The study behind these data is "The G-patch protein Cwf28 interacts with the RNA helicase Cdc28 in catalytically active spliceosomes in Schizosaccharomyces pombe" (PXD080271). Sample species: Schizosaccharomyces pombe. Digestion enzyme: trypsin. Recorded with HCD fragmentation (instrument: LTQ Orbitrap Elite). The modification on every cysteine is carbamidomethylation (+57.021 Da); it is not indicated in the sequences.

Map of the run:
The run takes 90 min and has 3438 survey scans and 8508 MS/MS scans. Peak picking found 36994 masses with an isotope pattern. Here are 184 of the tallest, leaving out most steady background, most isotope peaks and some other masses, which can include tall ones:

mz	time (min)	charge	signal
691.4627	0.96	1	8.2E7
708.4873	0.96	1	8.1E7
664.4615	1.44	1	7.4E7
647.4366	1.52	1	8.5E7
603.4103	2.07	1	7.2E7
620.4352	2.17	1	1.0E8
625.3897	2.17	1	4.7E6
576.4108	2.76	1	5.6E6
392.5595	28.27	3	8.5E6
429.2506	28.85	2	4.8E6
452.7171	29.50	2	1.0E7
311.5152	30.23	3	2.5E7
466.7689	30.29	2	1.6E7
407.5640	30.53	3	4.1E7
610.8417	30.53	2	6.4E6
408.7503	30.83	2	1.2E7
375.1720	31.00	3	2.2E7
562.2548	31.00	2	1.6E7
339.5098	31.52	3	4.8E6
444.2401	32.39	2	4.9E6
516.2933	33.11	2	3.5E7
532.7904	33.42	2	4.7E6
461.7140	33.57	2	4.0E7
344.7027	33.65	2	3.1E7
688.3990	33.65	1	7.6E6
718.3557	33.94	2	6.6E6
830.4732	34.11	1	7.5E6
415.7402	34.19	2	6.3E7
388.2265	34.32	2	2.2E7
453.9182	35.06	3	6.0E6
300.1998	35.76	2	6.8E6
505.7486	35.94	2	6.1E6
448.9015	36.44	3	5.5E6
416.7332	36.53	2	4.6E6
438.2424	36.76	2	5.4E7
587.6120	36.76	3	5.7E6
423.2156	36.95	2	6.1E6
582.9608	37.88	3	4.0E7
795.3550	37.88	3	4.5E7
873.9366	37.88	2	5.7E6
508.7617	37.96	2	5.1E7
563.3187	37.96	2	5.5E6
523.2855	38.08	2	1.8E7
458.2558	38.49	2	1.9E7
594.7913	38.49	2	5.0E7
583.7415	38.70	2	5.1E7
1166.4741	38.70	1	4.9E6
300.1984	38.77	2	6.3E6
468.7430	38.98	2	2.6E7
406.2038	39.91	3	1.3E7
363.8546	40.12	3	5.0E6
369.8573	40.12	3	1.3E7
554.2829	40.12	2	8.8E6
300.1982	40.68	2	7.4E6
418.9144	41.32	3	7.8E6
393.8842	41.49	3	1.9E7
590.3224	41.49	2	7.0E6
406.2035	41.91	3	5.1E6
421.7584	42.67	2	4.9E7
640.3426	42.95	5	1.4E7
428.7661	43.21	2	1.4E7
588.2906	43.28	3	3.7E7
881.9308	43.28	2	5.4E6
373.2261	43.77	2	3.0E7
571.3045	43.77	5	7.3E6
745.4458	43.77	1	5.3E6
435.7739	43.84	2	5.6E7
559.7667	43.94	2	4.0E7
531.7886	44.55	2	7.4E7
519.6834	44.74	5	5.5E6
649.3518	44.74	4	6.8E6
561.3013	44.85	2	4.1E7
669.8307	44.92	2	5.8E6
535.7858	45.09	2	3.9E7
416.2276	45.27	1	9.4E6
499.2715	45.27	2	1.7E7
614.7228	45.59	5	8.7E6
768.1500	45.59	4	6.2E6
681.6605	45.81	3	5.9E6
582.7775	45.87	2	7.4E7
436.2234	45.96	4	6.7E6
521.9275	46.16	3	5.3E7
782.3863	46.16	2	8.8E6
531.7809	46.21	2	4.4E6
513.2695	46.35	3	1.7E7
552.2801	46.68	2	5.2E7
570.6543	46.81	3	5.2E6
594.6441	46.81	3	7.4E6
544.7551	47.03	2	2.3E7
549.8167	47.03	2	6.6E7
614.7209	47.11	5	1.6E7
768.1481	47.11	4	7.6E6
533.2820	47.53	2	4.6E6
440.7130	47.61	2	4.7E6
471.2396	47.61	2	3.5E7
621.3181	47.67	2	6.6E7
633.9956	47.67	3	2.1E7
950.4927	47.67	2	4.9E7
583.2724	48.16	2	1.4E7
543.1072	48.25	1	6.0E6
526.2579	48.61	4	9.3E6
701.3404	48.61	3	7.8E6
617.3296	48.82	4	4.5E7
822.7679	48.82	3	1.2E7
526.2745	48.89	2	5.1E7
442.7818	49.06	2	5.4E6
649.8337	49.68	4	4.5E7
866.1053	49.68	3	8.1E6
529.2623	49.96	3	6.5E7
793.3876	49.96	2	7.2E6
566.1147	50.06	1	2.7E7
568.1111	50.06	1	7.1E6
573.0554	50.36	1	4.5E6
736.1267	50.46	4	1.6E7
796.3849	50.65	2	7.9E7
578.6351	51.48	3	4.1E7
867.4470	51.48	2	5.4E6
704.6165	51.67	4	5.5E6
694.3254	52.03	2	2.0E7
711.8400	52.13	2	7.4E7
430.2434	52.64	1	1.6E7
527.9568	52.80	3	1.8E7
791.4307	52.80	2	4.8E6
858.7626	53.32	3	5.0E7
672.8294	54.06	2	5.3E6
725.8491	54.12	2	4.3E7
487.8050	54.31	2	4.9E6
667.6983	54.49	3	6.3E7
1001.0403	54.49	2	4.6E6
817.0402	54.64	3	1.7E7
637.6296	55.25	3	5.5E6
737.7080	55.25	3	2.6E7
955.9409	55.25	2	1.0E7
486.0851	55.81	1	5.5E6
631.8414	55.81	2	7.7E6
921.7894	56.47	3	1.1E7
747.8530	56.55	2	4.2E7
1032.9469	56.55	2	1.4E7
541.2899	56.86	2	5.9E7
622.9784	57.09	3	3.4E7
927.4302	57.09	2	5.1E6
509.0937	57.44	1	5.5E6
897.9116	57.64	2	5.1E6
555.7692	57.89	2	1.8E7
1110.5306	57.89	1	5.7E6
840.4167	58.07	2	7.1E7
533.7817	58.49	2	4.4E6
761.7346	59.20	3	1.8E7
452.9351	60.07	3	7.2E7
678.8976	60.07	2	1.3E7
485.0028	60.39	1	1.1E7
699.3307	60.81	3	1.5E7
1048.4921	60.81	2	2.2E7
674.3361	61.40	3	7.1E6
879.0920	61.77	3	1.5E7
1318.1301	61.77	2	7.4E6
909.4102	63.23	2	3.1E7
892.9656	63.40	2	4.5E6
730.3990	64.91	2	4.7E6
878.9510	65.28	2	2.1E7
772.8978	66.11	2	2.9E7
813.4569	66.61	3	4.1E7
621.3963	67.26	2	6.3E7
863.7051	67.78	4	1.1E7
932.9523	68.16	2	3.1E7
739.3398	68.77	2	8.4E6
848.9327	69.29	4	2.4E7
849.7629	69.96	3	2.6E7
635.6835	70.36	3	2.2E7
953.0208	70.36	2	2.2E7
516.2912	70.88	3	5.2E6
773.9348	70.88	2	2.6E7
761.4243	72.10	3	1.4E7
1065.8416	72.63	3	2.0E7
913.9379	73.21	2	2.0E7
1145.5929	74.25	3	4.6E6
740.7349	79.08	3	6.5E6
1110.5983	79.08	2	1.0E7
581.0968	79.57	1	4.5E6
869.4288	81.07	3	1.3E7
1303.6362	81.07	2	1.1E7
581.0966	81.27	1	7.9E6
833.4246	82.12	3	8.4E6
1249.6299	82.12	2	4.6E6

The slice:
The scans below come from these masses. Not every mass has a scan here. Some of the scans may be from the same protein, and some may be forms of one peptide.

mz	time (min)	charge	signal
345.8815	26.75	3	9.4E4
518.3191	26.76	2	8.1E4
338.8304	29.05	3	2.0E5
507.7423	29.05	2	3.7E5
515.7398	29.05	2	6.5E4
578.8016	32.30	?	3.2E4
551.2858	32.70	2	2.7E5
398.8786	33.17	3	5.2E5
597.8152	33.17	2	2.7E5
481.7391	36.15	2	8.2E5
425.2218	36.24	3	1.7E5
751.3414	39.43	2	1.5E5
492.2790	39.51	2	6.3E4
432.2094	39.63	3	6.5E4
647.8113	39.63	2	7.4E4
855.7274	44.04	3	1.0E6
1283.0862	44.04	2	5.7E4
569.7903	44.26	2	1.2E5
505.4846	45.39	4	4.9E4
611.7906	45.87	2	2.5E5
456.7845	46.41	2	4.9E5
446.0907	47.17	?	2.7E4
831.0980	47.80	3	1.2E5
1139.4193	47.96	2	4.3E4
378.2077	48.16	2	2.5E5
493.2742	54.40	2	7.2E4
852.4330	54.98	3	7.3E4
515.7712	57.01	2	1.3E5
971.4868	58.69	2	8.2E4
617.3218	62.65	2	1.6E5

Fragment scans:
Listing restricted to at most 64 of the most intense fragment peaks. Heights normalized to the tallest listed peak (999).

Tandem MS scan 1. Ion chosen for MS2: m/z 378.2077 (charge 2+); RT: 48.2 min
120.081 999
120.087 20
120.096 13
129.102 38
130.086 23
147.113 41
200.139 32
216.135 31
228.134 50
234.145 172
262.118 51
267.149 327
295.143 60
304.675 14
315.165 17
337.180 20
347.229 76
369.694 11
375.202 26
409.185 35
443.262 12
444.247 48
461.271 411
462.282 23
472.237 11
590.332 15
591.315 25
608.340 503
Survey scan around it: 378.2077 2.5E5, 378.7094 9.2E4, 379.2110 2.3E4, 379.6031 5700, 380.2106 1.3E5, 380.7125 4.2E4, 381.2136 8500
Hits:
* FFGSGLK	80%
Fragment annotation: 120.08 F immonium | 129.10 y1-H2O | 130.09 y1-NH3 | 147.11 y1 | 267.15 a2 | 295.14 b2 | 304.68 y6++ | 315.17 GSGL internal | 369.69 p-NH3++ | 443.26 y5-H2O | 444.25 y5-NH3 | 461.27 y5 | 590.33 y6-H2O | 591.32 y6-NH3 | 608.34 y6

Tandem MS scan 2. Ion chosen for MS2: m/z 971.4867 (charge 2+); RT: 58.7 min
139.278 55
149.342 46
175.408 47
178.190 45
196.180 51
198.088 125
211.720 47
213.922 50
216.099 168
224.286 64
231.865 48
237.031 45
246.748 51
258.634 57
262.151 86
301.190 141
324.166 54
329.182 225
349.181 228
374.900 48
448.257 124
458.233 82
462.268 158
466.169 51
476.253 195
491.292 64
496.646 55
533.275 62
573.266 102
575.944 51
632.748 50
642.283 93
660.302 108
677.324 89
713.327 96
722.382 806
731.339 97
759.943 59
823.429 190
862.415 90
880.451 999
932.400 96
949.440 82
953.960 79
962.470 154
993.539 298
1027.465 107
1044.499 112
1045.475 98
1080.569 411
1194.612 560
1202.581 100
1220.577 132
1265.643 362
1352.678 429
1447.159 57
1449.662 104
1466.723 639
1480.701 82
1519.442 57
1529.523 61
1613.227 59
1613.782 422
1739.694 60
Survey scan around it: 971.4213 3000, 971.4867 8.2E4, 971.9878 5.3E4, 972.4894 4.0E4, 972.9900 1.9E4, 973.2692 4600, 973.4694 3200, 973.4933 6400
Hits:
* GSALFNSANSIGTPYLSSR	99%
Fragment annotation: 198.09 b3-H2O | 216.10 b3 | 262.15 y2 | 329.18 b4 | 349.18 y3 | 448.26 a5 | 458.23 b5-H2O | 462.27 y4 | 476.25 b5 | 573.27 b6-NH3 | 660.30 b7-NH3 | 677.32 b7 | 722.38 y6 | 731.34 b8-NH3 | 823.43 y7 | 862.42 b9 | 880.45 y8 | 932.40 b10-NH3 | 949.44 b10 | 962.47 p-H2O++ | 993.54 y9 | 1044.50 b11-H2O | 1080.57 y10 | 1194.61 y11 | 1202.58 b13-H2O | 1220.58 b13 | 1265.64 y12 | 1352.68 y13 | 1466.72 y14 | 1480.70 b15 | 1613.78 y15

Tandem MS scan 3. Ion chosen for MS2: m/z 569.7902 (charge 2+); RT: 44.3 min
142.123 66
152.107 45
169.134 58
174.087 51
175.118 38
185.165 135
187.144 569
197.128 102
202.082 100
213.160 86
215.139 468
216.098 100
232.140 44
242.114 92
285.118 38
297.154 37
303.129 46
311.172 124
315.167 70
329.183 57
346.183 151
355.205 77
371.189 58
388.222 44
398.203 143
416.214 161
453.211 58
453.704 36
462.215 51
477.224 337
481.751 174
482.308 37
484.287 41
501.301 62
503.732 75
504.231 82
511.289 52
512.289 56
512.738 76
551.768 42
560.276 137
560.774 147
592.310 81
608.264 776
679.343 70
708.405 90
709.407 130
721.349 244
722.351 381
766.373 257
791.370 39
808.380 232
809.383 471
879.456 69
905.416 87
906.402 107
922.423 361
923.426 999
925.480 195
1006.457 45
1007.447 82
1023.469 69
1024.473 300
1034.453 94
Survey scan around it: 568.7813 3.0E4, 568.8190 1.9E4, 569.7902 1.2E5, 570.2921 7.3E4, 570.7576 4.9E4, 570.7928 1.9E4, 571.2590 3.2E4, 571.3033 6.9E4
Hits:
* ASTLSSPFNSK	75%
Fragment annotation: 242.11 b3-H2O | 481.75 y9-H2O++ | 560.77 p-H2O++ | 592.31 y5 | 679.34 y6 | 766.37 y7 | 879.46 y8

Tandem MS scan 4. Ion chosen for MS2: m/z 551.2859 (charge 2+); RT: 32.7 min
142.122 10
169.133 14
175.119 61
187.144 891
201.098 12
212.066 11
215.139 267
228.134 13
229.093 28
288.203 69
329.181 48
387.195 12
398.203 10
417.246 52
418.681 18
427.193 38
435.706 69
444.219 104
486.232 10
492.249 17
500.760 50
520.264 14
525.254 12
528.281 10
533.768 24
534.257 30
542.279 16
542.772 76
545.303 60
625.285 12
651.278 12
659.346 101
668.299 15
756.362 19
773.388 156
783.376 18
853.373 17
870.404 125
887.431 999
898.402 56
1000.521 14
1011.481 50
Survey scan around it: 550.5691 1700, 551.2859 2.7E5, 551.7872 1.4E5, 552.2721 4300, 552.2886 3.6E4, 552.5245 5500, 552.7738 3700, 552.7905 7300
Hits:
* TINNNQELR	99%
Fragment annotation: 175.12 y1 | 187.14 a2 | 201.10 NN-CO internal | 215.14 b2 | 228.13 IN internal | 229.09 NN internal | 288.20 y2 | 329.18 b3 | 387.20 y6++ | 417.25 y3 | 435.71 y7-NH3++ | 444.22 y7++ | 492.25 y8-NH3++ | 500.76 y8++ | 528.28 y4-NH3 | 542.28 p-H2O++ | 542.77 p-NH3++ | 545.30 y4 | 659.35 y5 | 668.30 b6-NH3 | 756.36 y6-NH3 | 773.39 y6 | 870.40 y7-NH3 | 887.43 y7 | 1000.52 y8

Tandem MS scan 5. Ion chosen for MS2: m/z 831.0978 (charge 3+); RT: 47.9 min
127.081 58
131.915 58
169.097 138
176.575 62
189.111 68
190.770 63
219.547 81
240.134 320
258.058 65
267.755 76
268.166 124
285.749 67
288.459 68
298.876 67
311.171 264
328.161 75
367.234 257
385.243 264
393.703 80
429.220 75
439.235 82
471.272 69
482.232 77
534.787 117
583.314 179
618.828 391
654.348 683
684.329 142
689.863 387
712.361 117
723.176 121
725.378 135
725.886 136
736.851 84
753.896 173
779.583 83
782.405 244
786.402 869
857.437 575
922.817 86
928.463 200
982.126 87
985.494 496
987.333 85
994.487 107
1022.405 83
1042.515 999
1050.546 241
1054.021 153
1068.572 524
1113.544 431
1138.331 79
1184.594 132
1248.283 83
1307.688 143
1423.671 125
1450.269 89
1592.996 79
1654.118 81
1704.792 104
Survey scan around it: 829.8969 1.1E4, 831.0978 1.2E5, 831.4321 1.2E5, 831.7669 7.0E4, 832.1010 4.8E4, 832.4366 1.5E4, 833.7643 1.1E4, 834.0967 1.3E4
Hits:
* LATVPTGGAASAAPAAAAGGAAPAAEEAAK	90%
Fragment annotation: 169.10 AP internal | 240.13 AAP internal | 268.17 b3-H2O | 311.17 AAPA internal | 367.23 b4-H2O | 385.24 b4 | 393.70 y8++ | 429.22 y9++ | 712.36 y17++ | 786.40 y8 | 857.44 y9 | 928.46 y10 | 985.49 y11 | 1042.52 y12 | 1050.55 b13-H2O | 1054.02 y26++ | 1068.57 b13 | 1113.54 y13 | 1184.59 y14 | 1307.69 b16

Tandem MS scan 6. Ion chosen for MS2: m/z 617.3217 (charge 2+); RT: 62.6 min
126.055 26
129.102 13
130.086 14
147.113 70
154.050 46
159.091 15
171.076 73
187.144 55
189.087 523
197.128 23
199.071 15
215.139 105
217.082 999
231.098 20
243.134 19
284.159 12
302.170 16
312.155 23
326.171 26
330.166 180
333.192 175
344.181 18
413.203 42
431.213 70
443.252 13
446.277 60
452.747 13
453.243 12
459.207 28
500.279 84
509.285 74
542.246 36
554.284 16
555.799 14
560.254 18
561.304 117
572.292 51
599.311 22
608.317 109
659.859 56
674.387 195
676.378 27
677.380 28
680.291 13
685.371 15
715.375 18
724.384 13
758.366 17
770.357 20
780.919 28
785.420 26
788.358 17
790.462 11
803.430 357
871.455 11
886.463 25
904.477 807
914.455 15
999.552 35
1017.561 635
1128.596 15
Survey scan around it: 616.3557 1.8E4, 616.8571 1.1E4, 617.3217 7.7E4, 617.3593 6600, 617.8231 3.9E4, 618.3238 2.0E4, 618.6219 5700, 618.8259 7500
Hits: none found

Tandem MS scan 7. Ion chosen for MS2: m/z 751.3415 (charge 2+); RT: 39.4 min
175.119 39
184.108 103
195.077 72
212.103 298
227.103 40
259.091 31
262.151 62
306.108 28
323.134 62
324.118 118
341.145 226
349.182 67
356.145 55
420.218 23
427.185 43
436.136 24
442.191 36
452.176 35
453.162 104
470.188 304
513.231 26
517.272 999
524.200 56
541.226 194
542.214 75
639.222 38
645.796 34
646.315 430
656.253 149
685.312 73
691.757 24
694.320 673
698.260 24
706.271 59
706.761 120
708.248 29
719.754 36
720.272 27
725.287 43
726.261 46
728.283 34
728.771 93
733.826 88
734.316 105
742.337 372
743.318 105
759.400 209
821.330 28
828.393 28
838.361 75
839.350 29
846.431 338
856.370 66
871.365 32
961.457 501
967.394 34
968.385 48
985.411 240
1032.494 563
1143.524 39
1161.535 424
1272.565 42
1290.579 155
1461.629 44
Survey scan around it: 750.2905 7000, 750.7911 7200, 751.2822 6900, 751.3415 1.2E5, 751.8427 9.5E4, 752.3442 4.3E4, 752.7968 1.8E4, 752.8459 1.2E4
Hits:
* NPEEADSLEPASSR	99%
Fragment annotation: 175.12 y1 | 184.11 a2 | 195.08 b2-NH3 | 212.10 b2 | 227.10 PE internal | 259.09 EE internal | 262.15 y2 | 323.13 b3-H2O | 324.12 b3-NH3 | 341.15 b3 | 349.18 y3 | 356.15 PEE internal | 420.22 y4 | 427.19 PEEA internal | 442.19 a4 | 452.18 b4-H2O | 453.16 b4-NH3 | 470.19 b4 | 513.23 a5 | 517.27 y5 | 524.20 b5-NH3 | 541.23 b5 | 639.22 b6-NH3 | 645.80 y12++ | 646.32 y6 | 656.25 b6 | 685.31 y13-H2O++ | 694.32 y13++ | 726.26 b7-NH3 | 742.34 p-H2O++ | 759.40 y7 | 838.36 b8-H2O | 846.43 y8 | 856.37 b8 | 961.46 y9 | 967.39 b9-H2O | 968.39 b9-NH3 | 985.41 b9 | 1032.49 y10 | 1143.52 y11-H2O | 1161.54 y11 | 1272.57 y12-H2O | 1290.58 y12

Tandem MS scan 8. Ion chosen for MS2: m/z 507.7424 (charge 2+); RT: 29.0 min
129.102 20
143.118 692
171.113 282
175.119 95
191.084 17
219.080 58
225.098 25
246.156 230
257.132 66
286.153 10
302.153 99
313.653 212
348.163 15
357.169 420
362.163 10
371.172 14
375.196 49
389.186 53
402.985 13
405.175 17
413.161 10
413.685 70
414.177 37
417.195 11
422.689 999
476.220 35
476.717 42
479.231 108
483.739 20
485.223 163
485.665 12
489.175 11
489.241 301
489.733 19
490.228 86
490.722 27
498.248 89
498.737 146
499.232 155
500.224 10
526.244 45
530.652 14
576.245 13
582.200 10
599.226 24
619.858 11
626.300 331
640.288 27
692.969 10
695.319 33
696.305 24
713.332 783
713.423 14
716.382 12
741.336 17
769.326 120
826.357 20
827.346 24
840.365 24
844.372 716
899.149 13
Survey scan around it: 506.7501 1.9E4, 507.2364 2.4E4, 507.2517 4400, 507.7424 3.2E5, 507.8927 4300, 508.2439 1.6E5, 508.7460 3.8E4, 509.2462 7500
Hits:
* GIMSHNEAR	99%
Fragment annotation: 143.12 a2 | 171.11 b2 | 175.12 y1 | 191.08 MS-CO internal | 219.08 MS internal | 225.10 SH internal | 246.16 y2 | 302.15 b3 | 313.65 y5++ | 348.16 y6-H2O++ | 357.17 y6++ | 371.17 b4-H2O | 375.20 y3 | 389.19 b4 | 413.69 y7-H2O++ | 414.18 y7-NH3++ | 422.69 y7++ | 479.23 y8++ | 489.24 y4 | 498.25 a5 | 498.74 p-H2O++ | 499.23 p-NH3++ | 526.24 b5 | 626.30 y5 | 640.29 b6 | 695.32 y6-H2O | 696.31 y6-NH3 | 713.33 y6 | 741.34 a7 | 769.33 b7 | 826.36 y7-H2O | 827.35 y7-NH3 | 840.37 b8 | 844.37 y7

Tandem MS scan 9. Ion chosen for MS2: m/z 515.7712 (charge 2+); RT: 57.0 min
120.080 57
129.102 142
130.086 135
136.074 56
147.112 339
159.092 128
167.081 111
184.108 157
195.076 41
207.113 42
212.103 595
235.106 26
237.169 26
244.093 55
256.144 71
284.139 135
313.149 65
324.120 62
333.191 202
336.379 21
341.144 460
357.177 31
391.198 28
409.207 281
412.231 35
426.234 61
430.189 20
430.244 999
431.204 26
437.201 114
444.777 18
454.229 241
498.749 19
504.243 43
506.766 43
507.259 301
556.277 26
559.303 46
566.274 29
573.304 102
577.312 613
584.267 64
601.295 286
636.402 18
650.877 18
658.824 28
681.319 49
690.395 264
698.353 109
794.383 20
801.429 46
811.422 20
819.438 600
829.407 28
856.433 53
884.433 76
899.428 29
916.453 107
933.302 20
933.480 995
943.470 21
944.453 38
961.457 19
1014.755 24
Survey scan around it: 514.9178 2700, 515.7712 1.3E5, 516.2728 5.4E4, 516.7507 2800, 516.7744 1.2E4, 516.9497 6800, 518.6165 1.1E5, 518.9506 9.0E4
Hits:
* PNEIFPWK	99%
Fragment annotation: 120.08 F immonium | 129.10 y1-H2O | 130.09 y1-NH3 | 147.11 y1 | 159.09 W immonium | 184.11 a2 | 195.08 b2-NH3 | 212.10 b2 | 244.09 NE internal | 256.14 PW-CO internal | 284.14 PW internal | 313.15 a3 | 324.12 b3-NH3 | 333.19 y2 | 341.14 b3 | 357.18 NEI internal | 412.23 y3-H2O | 426.23 a4 | 430.24 y3 | 431.20 FPW internal | 437.20 b4-NH3 | 454.23 b4 | 504.24 NEIF internal | 506.77 p-H2O++ | 507.26 p-NH3++ | 559.30 y4-H2O | 573.30 a5 | 577.31 y4 | 584.27 b5-NH3 | 601.30 b5 | 681.32 b6-NH3 | 690.40 y5 | 698.35 b6 | 801.43 y6-H2O | 819.44 y6 | 856.43 a7 | 884.43 b7 | 916.45 y7-NH3 | 933.48 y7

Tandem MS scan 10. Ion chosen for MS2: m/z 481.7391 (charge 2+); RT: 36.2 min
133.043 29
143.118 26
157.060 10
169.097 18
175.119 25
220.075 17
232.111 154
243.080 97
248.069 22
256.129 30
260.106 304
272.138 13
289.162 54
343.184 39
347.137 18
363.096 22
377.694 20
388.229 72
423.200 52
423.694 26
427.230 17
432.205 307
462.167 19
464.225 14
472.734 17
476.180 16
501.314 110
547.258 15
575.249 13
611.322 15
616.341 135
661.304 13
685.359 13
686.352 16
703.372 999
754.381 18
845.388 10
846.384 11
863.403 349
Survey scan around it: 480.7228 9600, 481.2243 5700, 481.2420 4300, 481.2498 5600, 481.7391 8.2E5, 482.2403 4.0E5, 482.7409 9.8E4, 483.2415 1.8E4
Hits:
* VCSDLVNR	99%
Fragment annotation: 133.04 C(cam) immonium | 175.12 y1 | 220.08 CS-CO internal | 232.11 a2 | 248.07 CS internal | 260.11 b2 | 272.14 y2-NH3 | 289.16 y2 | 343.18 y6-H2O++ | 347.14 b3 | 363.10 CSD internal | 388.23 y3 | 423.20 y7-H2O++ | 423.69 y7-NH3++ | 432.21 y7++ | 462.17 b4 | 472.73 p-H2O++ | 476.18 CSDL internal | 501.31 y4 | 547.26 a5 | 575.25 b5 | 616.34 y5 | 685.36 y6-H2O | 686.35 y6-NH3 | 703.37 y6 | 845.39 y7-H2O | 846.38 y7-NH3 | 863.40 y7

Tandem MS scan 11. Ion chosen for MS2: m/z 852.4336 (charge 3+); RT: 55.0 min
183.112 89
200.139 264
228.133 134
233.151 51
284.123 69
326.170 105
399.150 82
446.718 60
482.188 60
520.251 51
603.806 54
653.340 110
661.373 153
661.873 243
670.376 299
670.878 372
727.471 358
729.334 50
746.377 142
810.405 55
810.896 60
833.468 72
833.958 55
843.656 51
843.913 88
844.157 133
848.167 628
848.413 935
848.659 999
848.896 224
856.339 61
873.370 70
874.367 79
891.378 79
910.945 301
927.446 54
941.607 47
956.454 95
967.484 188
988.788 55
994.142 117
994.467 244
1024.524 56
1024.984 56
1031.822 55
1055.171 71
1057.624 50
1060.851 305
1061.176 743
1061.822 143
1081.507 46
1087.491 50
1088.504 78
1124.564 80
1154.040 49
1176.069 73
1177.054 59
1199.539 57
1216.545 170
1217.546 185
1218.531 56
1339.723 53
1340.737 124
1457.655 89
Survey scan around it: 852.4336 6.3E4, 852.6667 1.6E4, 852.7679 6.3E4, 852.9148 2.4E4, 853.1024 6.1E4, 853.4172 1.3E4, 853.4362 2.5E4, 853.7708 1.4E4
Hits:
* AGSTANSNSTPVEPGEDTIPTAIVVK	60%
Fragment annotation: 661.37 y13-H2O++ | 661.87 y13-NH3++ | 670.38 y13++ | 670.88 y13++ M+1 | 727.47 y7 | 873.37 b10-H2O | 891.38 b10 | 941.61 y9 | 1087.49 b12 | 1216.55 b13 | 1217.55 b13 M+1

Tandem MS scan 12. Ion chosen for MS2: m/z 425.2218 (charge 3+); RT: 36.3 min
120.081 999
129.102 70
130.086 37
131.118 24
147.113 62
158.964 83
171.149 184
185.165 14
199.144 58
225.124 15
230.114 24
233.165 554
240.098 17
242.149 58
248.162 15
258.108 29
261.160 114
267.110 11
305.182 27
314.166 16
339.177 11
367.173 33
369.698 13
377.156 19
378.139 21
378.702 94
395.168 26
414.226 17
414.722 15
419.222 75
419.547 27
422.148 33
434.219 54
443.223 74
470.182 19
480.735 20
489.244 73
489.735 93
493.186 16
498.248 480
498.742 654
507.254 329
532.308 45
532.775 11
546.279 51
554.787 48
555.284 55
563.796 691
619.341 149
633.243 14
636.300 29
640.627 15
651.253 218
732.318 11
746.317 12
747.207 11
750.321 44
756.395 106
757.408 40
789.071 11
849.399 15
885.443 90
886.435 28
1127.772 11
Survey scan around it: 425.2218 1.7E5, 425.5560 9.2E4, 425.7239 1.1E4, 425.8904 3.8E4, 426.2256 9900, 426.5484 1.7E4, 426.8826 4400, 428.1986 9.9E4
Hits:
* FLQEHSLNGTK	99%
Fragment annotation: 120.08 F immonium | 129.10 y1-H2O | 130.09 y1-NH3 | 147.11 y1 | 230.11 QE-CO internal | 233.17 a2 | 240.10 QE-H2O internal | 242.15 LQ internal | 248.16 y2 | 258.11 QE internal | 261.16 b2 | 267.11 EH internal | 305.18 y3 | 369.70 y7-H2O++ | 377.16 QEH-H2O internal | 378.70 y7++ | 395.17 QEH internal | 419.22 y4 | 419.55 p-NH3+++ | 434.22 y8-H2O++ | 443.22 y8++ | 498.25 y9-H2O++ | 498.74 y9-NH3++ | 507.25 y9++ | 532.31 y5 | 554.79 y10-H2O++ | 555.28 y10-NH3++ | 563.80 y10++ | 619.34 y6 | 756.40 y7 | 885.44 y8

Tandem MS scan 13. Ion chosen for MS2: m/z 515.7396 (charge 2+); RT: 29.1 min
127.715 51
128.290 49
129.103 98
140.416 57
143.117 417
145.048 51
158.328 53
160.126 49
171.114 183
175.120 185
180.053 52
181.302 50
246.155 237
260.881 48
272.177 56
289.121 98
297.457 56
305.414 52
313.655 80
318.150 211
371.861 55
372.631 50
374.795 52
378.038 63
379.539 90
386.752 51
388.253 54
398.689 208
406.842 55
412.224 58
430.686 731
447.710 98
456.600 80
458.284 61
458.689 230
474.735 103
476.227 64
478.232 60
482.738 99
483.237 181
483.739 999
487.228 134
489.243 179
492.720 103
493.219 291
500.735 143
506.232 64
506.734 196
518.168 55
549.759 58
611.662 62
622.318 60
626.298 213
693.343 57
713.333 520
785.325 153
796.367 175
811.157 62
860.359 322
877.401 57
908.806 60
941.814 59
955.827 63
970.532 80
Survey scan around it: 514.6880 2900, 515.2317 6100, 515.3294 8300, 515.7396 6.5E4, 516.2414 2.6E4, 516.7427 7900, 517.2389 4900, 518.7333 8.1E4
Relative to scan 8, this peptide measures about 15.99 Da heavier. Recurring here: that scan's b2, y1, y2, y4, y5, y5++ and y6. Moved by the same mass, divided by the ion's charge: scan 8's b3 to 318.15, b7 to 785.33, y7 to 860.36, y7++ to 430.69, y8++ to 487.23.
Hits:
* GIM(ox)SHNEAR	99%
Fragment annotation: 143.12 a2 | 171.11 b2 | 175.12 y1 | 246.16 y2 | 313.66 y5++ | 318.15 b3 | 398.69 y7-CH4SO++ | 430.69 y7++ | 478.23 y8-H2O++ | 483.74 p-CH4SO++ | 487.23 y8++ | 489.24 y4 | 506.73 p-H2O++ | 626.30 y5 | 713.33 y6 | 785.33 b7 | 796.37 y7-CH4SO | 860.36 y7

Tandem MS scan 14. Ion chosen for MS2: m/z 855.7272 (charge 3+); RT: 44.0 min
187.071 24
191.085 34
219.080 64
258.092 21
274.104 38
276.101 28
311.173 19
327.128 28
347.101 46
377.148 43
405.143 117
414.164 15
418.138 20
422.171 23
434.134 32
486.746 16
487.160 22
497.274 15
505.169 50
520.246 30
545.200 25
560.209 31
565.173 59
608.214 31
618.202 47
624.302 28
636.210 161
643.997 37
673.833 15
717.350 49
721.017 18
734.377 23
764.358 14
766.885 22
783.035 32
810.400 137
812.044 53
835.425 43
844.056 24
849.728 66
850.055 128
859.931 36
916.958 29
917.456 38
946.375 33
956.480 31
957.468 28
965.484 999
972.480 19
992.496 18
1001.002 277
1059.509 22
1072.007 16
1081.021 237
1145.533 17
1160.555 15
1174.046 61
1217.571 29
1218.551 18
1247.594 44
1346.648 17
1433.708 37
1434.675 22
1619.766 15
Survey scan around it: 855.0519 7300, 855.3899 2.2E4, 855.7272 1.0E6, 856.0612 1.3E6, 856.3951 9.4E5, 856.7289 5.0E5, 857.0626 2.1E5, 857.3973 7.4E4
Hits:
* MSGECAPNVSVSVSTSHTTISGGGSR	99%
Fragment annotation: 187.07 GE internal | 191.09 a2 | 219.08 b2 | 258.09 b3-H2O | 274.10 SGE internal | 276.10 b3 | 311.17 PNV internal | 347.10 GEC internal | 377.15 a4 | 405.14 b4 | 418.14 GECA internal | 434.13 SGEC internal | 486.75 y10++ | 497.27 PNVSV internal | 520.25 y6 | 565.17 b5 | 608.21 a6 | 618.20 b6-H2O | 624.30 y13++ | 636.21 b6 | 673.83 y14++ | 717.35 y15++ | 734.38 y8 | 766.89 y16++ | 783.04 y24+++ | 810.40 y17++ | 812.04 y25+++ | 835.43 y9 | 849.73 p-H2O+++ | 850.06 p-NH3+++ | 859.93 y18++ | 916.96 y19++ | 917.46 y19++ M+1 | 946.38 b9 | 956.48 y20-H2O++ | 965.48 y20++ | 972.48 y10 | 992.50 y21-NH3++ | 1001.00 y21++ | 1059.51 y11 | 1072.01 y22-H2O++ | 1081.02 y22++ | 1145.53 y23++ | 1160.56 y12 | 1174.05 y24++ | 1217.57 y25++ | 1247.59 y13 | 1346.65 y14 | 1433.71 y15

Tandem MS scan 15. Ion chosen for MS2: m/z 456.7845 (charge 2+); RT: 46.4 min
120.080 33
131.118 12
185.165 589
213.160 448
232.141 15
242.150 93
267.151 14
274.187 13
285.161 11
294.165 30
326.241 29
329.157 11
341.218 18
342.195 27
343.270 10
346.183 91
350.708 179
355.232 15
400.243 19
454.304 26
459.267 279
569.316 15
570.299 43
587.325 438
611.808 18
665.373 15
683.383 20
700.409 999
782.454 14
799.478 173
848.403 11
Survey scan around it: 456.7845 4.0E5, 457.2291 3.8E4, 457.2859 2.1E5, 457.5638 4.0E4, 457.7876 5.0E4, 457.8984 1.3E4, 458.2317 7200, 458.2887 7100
Hits:
* IVIQLNGR	99%
Fragment annotation: 185.17 a2 | 213.16 b2 | 232.14 y2 | 242.15 IQ internal | 294.17 y5++ | 326.24 b3 | 329.16 y3-NH3 | 341.22 VIQ internal | 342.20 y6-NH3++ | 346.18 y3 | 350.71 y6++ | 355.23 IQL internal | 400.24 y7++ | 454.30 b4 | 459.27 y4 | 570.30 y5-NH3 | 587.33 y5 | 683.38 y6-NH3 | 700.41 y6 | 782.45 y7-NH3 | 799.48 y7

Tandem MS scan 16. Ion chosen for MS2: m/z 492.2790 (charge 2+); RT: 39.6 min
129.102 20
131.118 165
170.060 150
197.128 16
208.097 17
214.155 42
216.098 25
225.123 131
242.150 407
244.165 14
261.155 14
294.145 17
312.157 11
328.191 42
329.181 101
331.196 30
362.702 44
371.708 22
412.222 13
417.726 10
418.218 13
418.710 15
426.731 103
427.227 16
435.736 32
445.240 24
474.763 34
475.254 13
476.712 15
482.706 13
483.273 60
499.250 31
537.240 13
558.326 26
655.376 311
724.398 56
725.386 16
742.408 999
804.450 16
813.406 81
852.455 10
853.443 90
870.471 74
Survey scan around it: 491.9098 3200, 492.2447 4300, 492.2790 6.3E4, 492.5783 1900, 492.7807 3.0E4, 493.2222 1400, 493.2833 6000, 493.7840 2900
Hits:
* LQSPLNSPK	99%
Fragment annotation: 129.10 y1-H2O | 214.16 a2 | 216.10 QS internal | 225.12 b2-NH3 | 242.15 b2 | 244.17 y2 | 312.16 b3-NH3 | 328.19 y6++ | 329.18 b3 | 331.20 y3 | 362.70 y7-H2O++ | 371.71 y7++ | 412.22 SPLN internal | 426.73 y8-H2O++ | 427.23 y4-H2O | 435.74 y8++ | 445.24 y4 | 483.27 p-H2O++ | 558.33 y5 | 655.38 y6 | 724.40 y7-H2O | 725.39 y7-NH3 | 742.41 y7 | 852.46 y8-H2O | 853.44 y8-NH3 | 870.47 y8

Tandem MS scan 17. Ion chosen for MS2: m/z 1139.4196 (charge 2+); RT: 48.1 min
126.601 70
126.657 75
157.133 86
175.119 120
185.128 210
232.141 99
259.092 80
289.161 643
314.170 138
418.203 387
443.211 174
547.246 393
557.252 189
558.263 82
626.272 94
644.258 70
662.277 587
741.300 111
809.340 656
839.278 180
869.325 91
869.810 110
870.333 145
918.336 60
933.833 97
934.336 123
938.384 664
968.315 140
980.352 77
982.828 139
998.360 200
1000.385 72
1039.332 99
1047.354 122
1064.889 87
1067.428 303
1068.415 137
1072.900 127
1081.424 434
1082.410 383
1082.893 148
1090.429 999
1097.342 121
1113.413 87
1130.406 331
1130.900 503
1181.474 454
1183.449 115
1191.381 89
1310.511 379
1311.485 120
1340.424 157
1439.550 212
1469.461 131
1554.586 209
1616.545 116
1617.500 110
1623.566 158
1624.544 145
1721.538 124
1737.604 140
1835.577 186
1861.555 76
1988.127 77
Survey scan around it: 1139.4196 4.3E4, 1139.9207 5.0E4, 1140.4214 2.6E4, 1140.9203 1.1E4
Hits:
* LAEENS(ph)DEENEEFDEEGGR	99%
Fragment annotation: 157.13 a2 | 175.12 y1 | 185.13 b2 | 232.14 y2 | 259.09 EE internal | 289.16 y3 | 314.17 b3 | 418.20 y4 | 443.21 b4 | 547.25 y5 | 557.25 b5 | 626.27 b6-H3PO4 | 644.26 y6-H2O | 662.28 y6 | 741.30 b7-H3PO4 | 809.34 y7 | 839.28 b7 | 869.33 y15-H3PO4++ | 938.38 y8 | 968.32 b8 | 982.83 y16++ | 998.36 y17-H3PO4++ | 1047.35 y17++ | 1067.43 y9 | 1090.43 p-H3PO4++ | 1130.41 p-H2O++ | 1130.90 p-NH3++ | 1181.47 y10 | 1310.51 y11 | 1439.55 y12 | 1554.59 y13 | 1616.55 b13

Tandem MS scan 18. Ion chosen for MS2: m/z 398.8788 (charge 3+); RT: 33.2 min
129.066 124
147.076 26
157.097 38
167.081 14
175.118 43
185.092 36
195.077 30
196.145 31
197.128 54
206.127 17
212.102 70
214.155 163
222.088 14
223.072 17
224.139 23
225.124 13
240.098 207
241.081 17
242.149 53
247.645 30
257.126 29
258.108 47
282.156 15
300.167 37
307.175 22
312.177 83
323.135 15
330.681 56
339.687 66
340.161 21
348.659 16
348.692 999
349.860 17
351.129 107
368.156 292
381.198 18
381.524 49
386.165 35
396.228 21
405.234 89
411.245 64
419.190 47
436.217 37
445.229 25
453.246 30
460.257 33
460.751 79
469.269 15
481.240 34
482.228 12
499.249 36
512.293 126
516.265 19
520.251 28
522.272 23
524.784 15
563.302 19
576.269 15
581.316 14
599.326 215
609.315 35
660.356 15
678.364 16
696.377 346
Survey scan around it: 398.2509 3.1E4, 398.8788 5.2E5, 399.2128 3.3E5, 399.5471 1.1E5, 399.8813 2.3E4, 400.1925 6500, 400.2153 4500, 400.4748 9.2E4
Hits:
* EQQIPSTVHR	99%
Fragment annotation: 157.10 PS-CO internal | 167.08 PS-H2O internal | 175.12 y1 | 185.09 PS internal | 206.13 y3++ | 214.16 QI-CO internal | 240.10 b2-H2O | 241.08 b2-NH3 | 242.15 QI internal | 247.65 y4-H2O++ | 257.13 QQ internal | 258.11 b2 | 300.17 y5++ | 312.18 y2 | 339.69 y6-H2O++ | 348.69 y6++ | 368.16 b3-H2O | 386.17 b3 | 396.23 y7-H2O++ | 405.23 y7++ | 411.25 y3 | 460.26 y8-H2O++ | 460.75 y8-NH3++ | 469.27 y8++ | 481.24 b4-H2O | 482.23 b4-NH3 | 499.25 b4 | 512.29 y4 | 524.78 y9-NH3++ | 581.32 y5-H2O | 599.33 y5 | 678.36 y6-H2O | 696.38 y6

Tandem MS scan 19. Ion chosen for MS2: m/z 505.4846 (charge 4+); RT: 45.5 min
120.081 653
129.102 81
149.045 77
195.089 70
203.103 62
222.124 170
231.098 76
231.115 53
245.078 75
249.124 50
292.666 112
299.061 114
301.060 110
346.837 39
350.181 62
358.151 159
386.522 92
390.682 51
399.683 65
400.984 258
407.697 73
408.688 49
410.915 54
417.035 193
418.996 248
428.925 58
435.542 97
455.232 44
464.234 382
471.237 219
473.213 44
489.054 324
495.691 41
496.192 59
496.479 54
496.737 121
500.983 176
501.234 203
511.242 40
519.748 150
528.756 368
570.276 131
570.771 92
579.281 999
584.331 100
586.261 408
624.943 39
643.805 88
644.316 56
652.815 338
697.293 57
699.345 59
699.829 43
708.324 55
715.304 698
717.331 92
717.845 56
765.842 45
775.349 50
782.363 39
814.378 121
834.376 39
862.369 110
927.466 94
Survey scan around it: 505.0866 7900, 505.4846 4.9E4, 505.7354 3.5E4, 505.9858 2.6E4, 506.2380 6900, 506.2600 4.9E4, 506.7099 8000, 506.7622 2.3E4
Hits:
* HGYIDEFTEIDDHRSGK	99%
Fragment annotation: 120.08 F immonium | 129.10 y1-H2O | 195.09 b2 | 203.10 TE-CO internal | 231.10 TE internal | 231.12 FT-H2O internal | 245.08 DE internal | 249.12 FT internal | 292.67 y5++ | 350.18 y6++ | 358.15 b3 | 386.52 y10+++ | 407.70 y7++ | 435.54 y11+++ | 455.23 y8-H2O++ | 464.23 y8++ | 471.24 b4 | 473.21 b8-H2O++ | 500.98 p-H2O++++ | 501.23 p-NH3++++ | 519.75 y9-H2O++ | 528.76 y9++ | 570.28 y10-H2O++ | 570.77 y10-NH3++ | 579.28 y10++ | 584.33 y5 | 586.26 b5 | 624.94 b16+++ | 643.81 y11-H2O++ | 652.82 y11++ | 697.29 b6-H2O | 699.35 y6 | 708.32 y12-H2O++ | 715.30 b6 | 717.33 y12++ | 765.84 y13-H2O++ | 814.38 y7 | 834.38 a7 | 862.37 b7 | 927.47 y8

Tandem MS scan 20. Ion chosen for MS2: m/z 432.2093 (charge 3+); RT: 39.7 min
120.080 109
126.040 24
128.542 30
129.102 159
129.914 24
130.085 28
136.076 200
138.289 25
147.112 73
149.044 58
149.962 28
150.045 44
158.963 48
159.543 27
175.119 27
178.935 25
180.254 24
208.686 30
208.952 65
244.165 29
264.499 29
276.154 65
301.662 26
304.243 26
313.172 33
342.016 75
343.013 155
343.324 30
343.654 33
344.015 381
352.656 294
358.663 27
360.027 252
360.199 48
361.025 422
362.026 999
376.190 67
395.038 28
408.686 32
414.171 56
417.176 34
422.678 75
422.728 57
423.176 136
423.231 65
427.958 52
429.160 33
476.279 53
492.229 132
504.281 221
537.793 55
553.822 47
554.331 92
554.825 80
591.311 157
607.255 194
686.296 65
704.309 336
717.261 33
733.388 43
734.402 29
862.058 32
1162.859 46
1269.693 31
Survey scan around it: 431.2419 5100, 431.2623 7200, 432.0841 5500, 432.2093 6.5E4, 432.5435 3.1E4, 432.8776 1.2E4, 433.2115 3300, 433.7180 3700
Hits:
* KLDFSPDSEEK	99%
Fragment annotation: 120.08 F immonium | 129.10 y1-H2O | 130.09 y1-NH3 | 147.11 y1 | 276.15 y2 | 343.65 y6-H2O++ | 352.66 y6++ | 429.16 PDSE internal | 492.23 y4 | 504.28 b4 | 591.31 b5 | 607.26 y5 | 686.30 y6-H2O | 704.31 y6

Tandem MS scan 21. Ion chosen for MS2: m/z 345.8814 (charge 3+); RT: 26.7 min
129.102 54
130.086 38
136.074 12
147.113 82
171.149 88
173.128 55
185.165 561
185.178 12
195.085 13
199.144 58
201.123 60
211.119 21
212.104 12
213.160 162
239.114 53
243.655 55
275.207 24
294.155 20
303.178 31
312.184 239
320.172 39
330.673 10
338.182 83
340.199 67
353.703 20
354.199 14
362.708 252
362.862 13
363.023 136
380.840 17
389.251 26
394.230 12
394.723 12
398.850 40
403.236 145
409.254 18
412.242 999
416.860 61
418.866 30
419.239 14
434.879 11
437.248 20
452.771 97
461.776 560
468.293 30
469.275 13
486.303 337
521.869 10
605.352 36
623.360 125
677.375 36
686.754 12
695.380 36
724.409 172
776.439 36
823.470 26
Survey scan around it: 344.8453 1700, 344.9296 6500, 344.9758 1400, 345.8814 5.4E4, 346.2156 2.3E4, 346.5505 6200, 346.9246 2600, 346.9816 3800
Hits:
* LVVTHPNKK	99%
Fragment annotation: 129.10 y1-H2O | 130.09 y1-NH3 | 147.11 y1 | 171.15 VV-CO internal | 173.13 VT-CO internal | 185.17 a2 | 199.14 VV internal | 201.12 VT internal | 211.12 TH-CO internal | 212.10 PN internal | 213.16 b2 | 239.11 TH internal | 243.66 y4++ | 275.21 y2 | 312.18 y5++ | 320.17 VTH-H2O internal | 338.18 VTH internal | 340.20 PNK internal | 353.70 y6-H2O++ | 362.71 y6++ | 389.25 y3 | 403.24 y7-H2O++ | 412.24 y7++ | 437.25 VVTH internal | 452.77 y8-H2O++ | 461.78 y8++ | 468.29 y4-H2O | 469.28 y4-NH3 | 486.30 y4 | 623.36 y5 | 724.41 y6 | 823.47 y7

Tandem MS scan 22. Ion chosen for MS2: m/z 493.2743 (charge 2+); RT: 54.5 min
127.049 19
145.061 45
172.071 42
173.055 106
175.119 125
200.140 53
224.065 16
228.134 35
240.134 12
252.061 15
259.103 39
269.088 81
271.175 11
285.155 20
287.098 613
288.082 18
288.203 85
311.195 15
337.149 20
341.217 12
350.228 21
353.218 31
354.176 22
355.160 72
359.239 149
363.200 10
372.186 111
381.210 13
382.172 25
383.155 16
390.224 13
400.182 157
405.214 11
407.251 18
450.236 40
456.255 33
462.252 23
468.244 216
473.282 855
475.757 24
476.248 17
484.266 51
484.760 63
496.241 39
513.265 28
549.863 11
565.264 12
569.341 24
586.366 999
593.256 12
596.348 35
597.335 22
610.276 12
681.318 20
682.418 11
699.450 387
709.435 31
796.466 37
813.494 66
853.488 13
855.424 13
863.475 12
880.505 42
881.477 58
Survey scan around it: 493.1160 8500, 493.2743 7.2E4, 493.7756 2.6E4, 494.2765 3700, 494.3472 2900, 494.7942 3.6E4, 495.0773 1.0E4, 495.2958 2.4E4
Hits:
* DGNLLNAIR	99%
Fragment annotation: 145.06 a2 | 172.07 GN internal | 173.06 b2 | 175.12 y1 | 200.14 NL-CO internal | 228.13 NL internal | 259.10 a3 | 269.09 b3-H2O | 271.18 y2-NH3 | 285.16 GNL internal | 287.10 b3 | 288.20 y2 | 341.22 NLL internal | 350.23 y6++ | 359.24 y3 | 372.19 a4 | 382.17 b4-H2O | 383.16 b4-NH3 | 400.18 b4 | 407.25 y7++ | 456.26 y4-NH3 | 473.28 y4 | 484.27 p-H2O++ | 484.76 p-NH3++ | 496.24 b5-NH3 | 513.27 b5 | 569.34 y5-NH3 | 586.37 y5 | 610.28 b6-NH3 | 681.32 b7-NH3 | 682.42 y6-NH3 | 699.45 y6 | 796.47 y7-NH3 | 813.49 y7 | 853.49 y8-NH3

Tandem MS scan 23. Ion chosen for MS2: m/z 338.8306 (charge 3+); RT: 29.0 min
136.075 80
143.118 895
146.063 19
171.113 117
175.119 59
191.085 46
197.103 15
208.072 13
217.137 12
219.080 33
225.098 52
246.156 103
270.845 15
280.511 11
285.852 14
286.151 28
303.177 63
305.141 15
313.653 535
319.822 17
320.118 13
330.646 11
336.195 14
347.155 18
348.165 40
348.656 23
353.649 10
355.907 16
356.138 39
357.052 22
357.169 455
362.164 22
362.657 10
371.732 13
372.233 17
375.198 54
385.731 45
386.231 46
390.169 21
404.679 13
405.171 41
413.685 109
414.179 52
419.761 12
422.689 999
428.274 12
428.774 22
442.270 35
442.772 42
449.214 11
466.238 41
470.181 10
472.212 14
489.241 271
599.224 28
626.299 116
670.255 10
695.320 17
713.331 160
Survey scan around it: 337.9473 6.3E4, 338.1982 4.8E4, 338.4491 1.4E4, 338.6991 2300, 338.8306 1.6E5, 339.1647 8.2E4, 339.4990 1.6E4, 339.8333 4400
The same neutral mass as scan 8, in a different charge state and at about the same time. Shared peaks include scan 8's y2, y3, y4, y5, y5++, y6, y6++ and y7++.
Hits:
* GIMSHNEAR	99%
Fragment annotation: 143.12 a2 | 171.11 b2 | 175.12 y1 | 191.09 MS-CO internal | 197.10 SH-CO internal | 219.08 MS internal | 225.10 SH internal | 246.16 y2 | 305.14 y5-NH3++ | 313.65 y5++ | 319.82 y8+++ | 348.17 y6-H2O++ | 348.66 y6-NH3++ | 356.14 MSH internal | 357.17 y6++ | 375.20 y3 | 413.69 y7-H2O++ | 414.18 y7-NH3++ | 422.69 y7++ | 470.18 MSHN internal | 472.21 y4-NH3 | 489.24 y4 | 626.30 y5 | 695.32 y6-H2O | 713.33 y6

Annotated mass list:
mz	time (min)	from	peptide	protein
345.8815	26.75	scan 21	LVVTHPNKK	cip1
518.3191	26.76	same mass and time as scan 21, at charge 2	LVVTHPNKK	cip1
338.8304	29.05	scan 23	GIMSHNEAR	rps2201
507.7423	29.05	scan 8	GIMSHNEAR	rps2201
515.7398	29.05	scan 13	GIM(ox)SHNEAR	rps2201
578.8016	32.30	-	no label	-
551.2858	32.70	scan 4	TINNNQELR	ctnnbl1
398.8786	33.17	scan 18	EQQIPSTVHR	rps20
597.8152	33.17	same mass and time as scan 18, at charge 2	EQQIPSTVHR	rps20
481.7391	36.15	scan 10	VCSDLVNR	rps20
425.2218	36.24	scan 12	FLQEHSLNGTK	cip1
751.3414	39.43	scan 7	NPEEADSLEPASSR	ctnnbl1
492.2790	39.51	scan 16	LQSPLNSPK	cip1
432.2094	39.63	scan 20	KLDFSPDSEEK	ctnnbl1
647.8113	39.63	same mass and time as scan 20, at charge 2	KLDFSPDSEEK	ctnnbl1
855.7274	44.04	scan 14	MSGECAPNVSVSVSTSHTTISGGGSR	KRT1 of Homo sapiens (or a close relative), a contaminant
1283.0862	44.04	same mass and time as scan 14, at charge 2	MSGECAPNVSVSVSTSHTTISGGGSR	KRT1 of Homo sapiens (or a close relative), a contaminant
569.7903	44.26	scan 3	ASTLSSPFNSK (uncertain)	cip1, if the peptide is right
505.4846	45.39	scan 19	HGYIDEFTEIDDHRSGK	rps2201
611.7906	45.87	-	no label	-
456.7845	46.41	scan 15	IVIQLNGR	rps2201
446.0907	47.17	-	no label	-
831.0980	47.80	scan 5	LATVPTGGAASAAPAAAAGGAAPAAEEAAK	rpp201
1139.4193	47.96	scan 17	LAEENS(ph)DEENEEFDEEGGR	ctnnbl1
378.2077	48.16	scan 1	FFGSGLK (uncertain)	ctnnbl1, if the peptide is right
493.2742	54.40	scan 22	DGNLLNAIR	cip1
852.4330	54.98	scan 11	AGSTANSNSTPVEPGEDTIPTAIVVK (uncertain)	cip1, if the peptide is right
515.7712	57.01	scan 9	PNEIFPWK	cip1
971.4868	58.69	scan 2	GSALFNSANSIGTPYLSSR	cip1
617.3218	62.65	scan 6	no label	-

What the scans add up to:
- Scans 2, 9, 12, 16, 21 and 22: 6 peptides of RNA-binding post-transcriptional regulator cip1 (cip1, O42923). These scans cover residues 2-9, 35-43, 106-124, 353-361, 382-390 and 416-426 of its 490 residues. Scans 3 and 11 may belong here too.
- Scans 4, 7, 17 and 20: 4 peptides of Beta-catenin-like protein 1 homolog (ctnnbl1, Q9UUK1). These scans cover residues 18-31, 34-52, 96-104 and 456-466 of its 564 residues. Scan 1 may belong here too.
- Scans 8, 13, 15, 19 and 23: 3 peptides of Small ribosomal subunit protein uS8A (rps2201, P0CT58). These scans cover residues 44-68 and 109-117 of its 130 residues.
- Scans 10 and 18: 2 peptides of Small ribosomal subunit protein uS10 (rps20, O74893). These scans cover residues 10-19 and 35-42 of its 118 residues.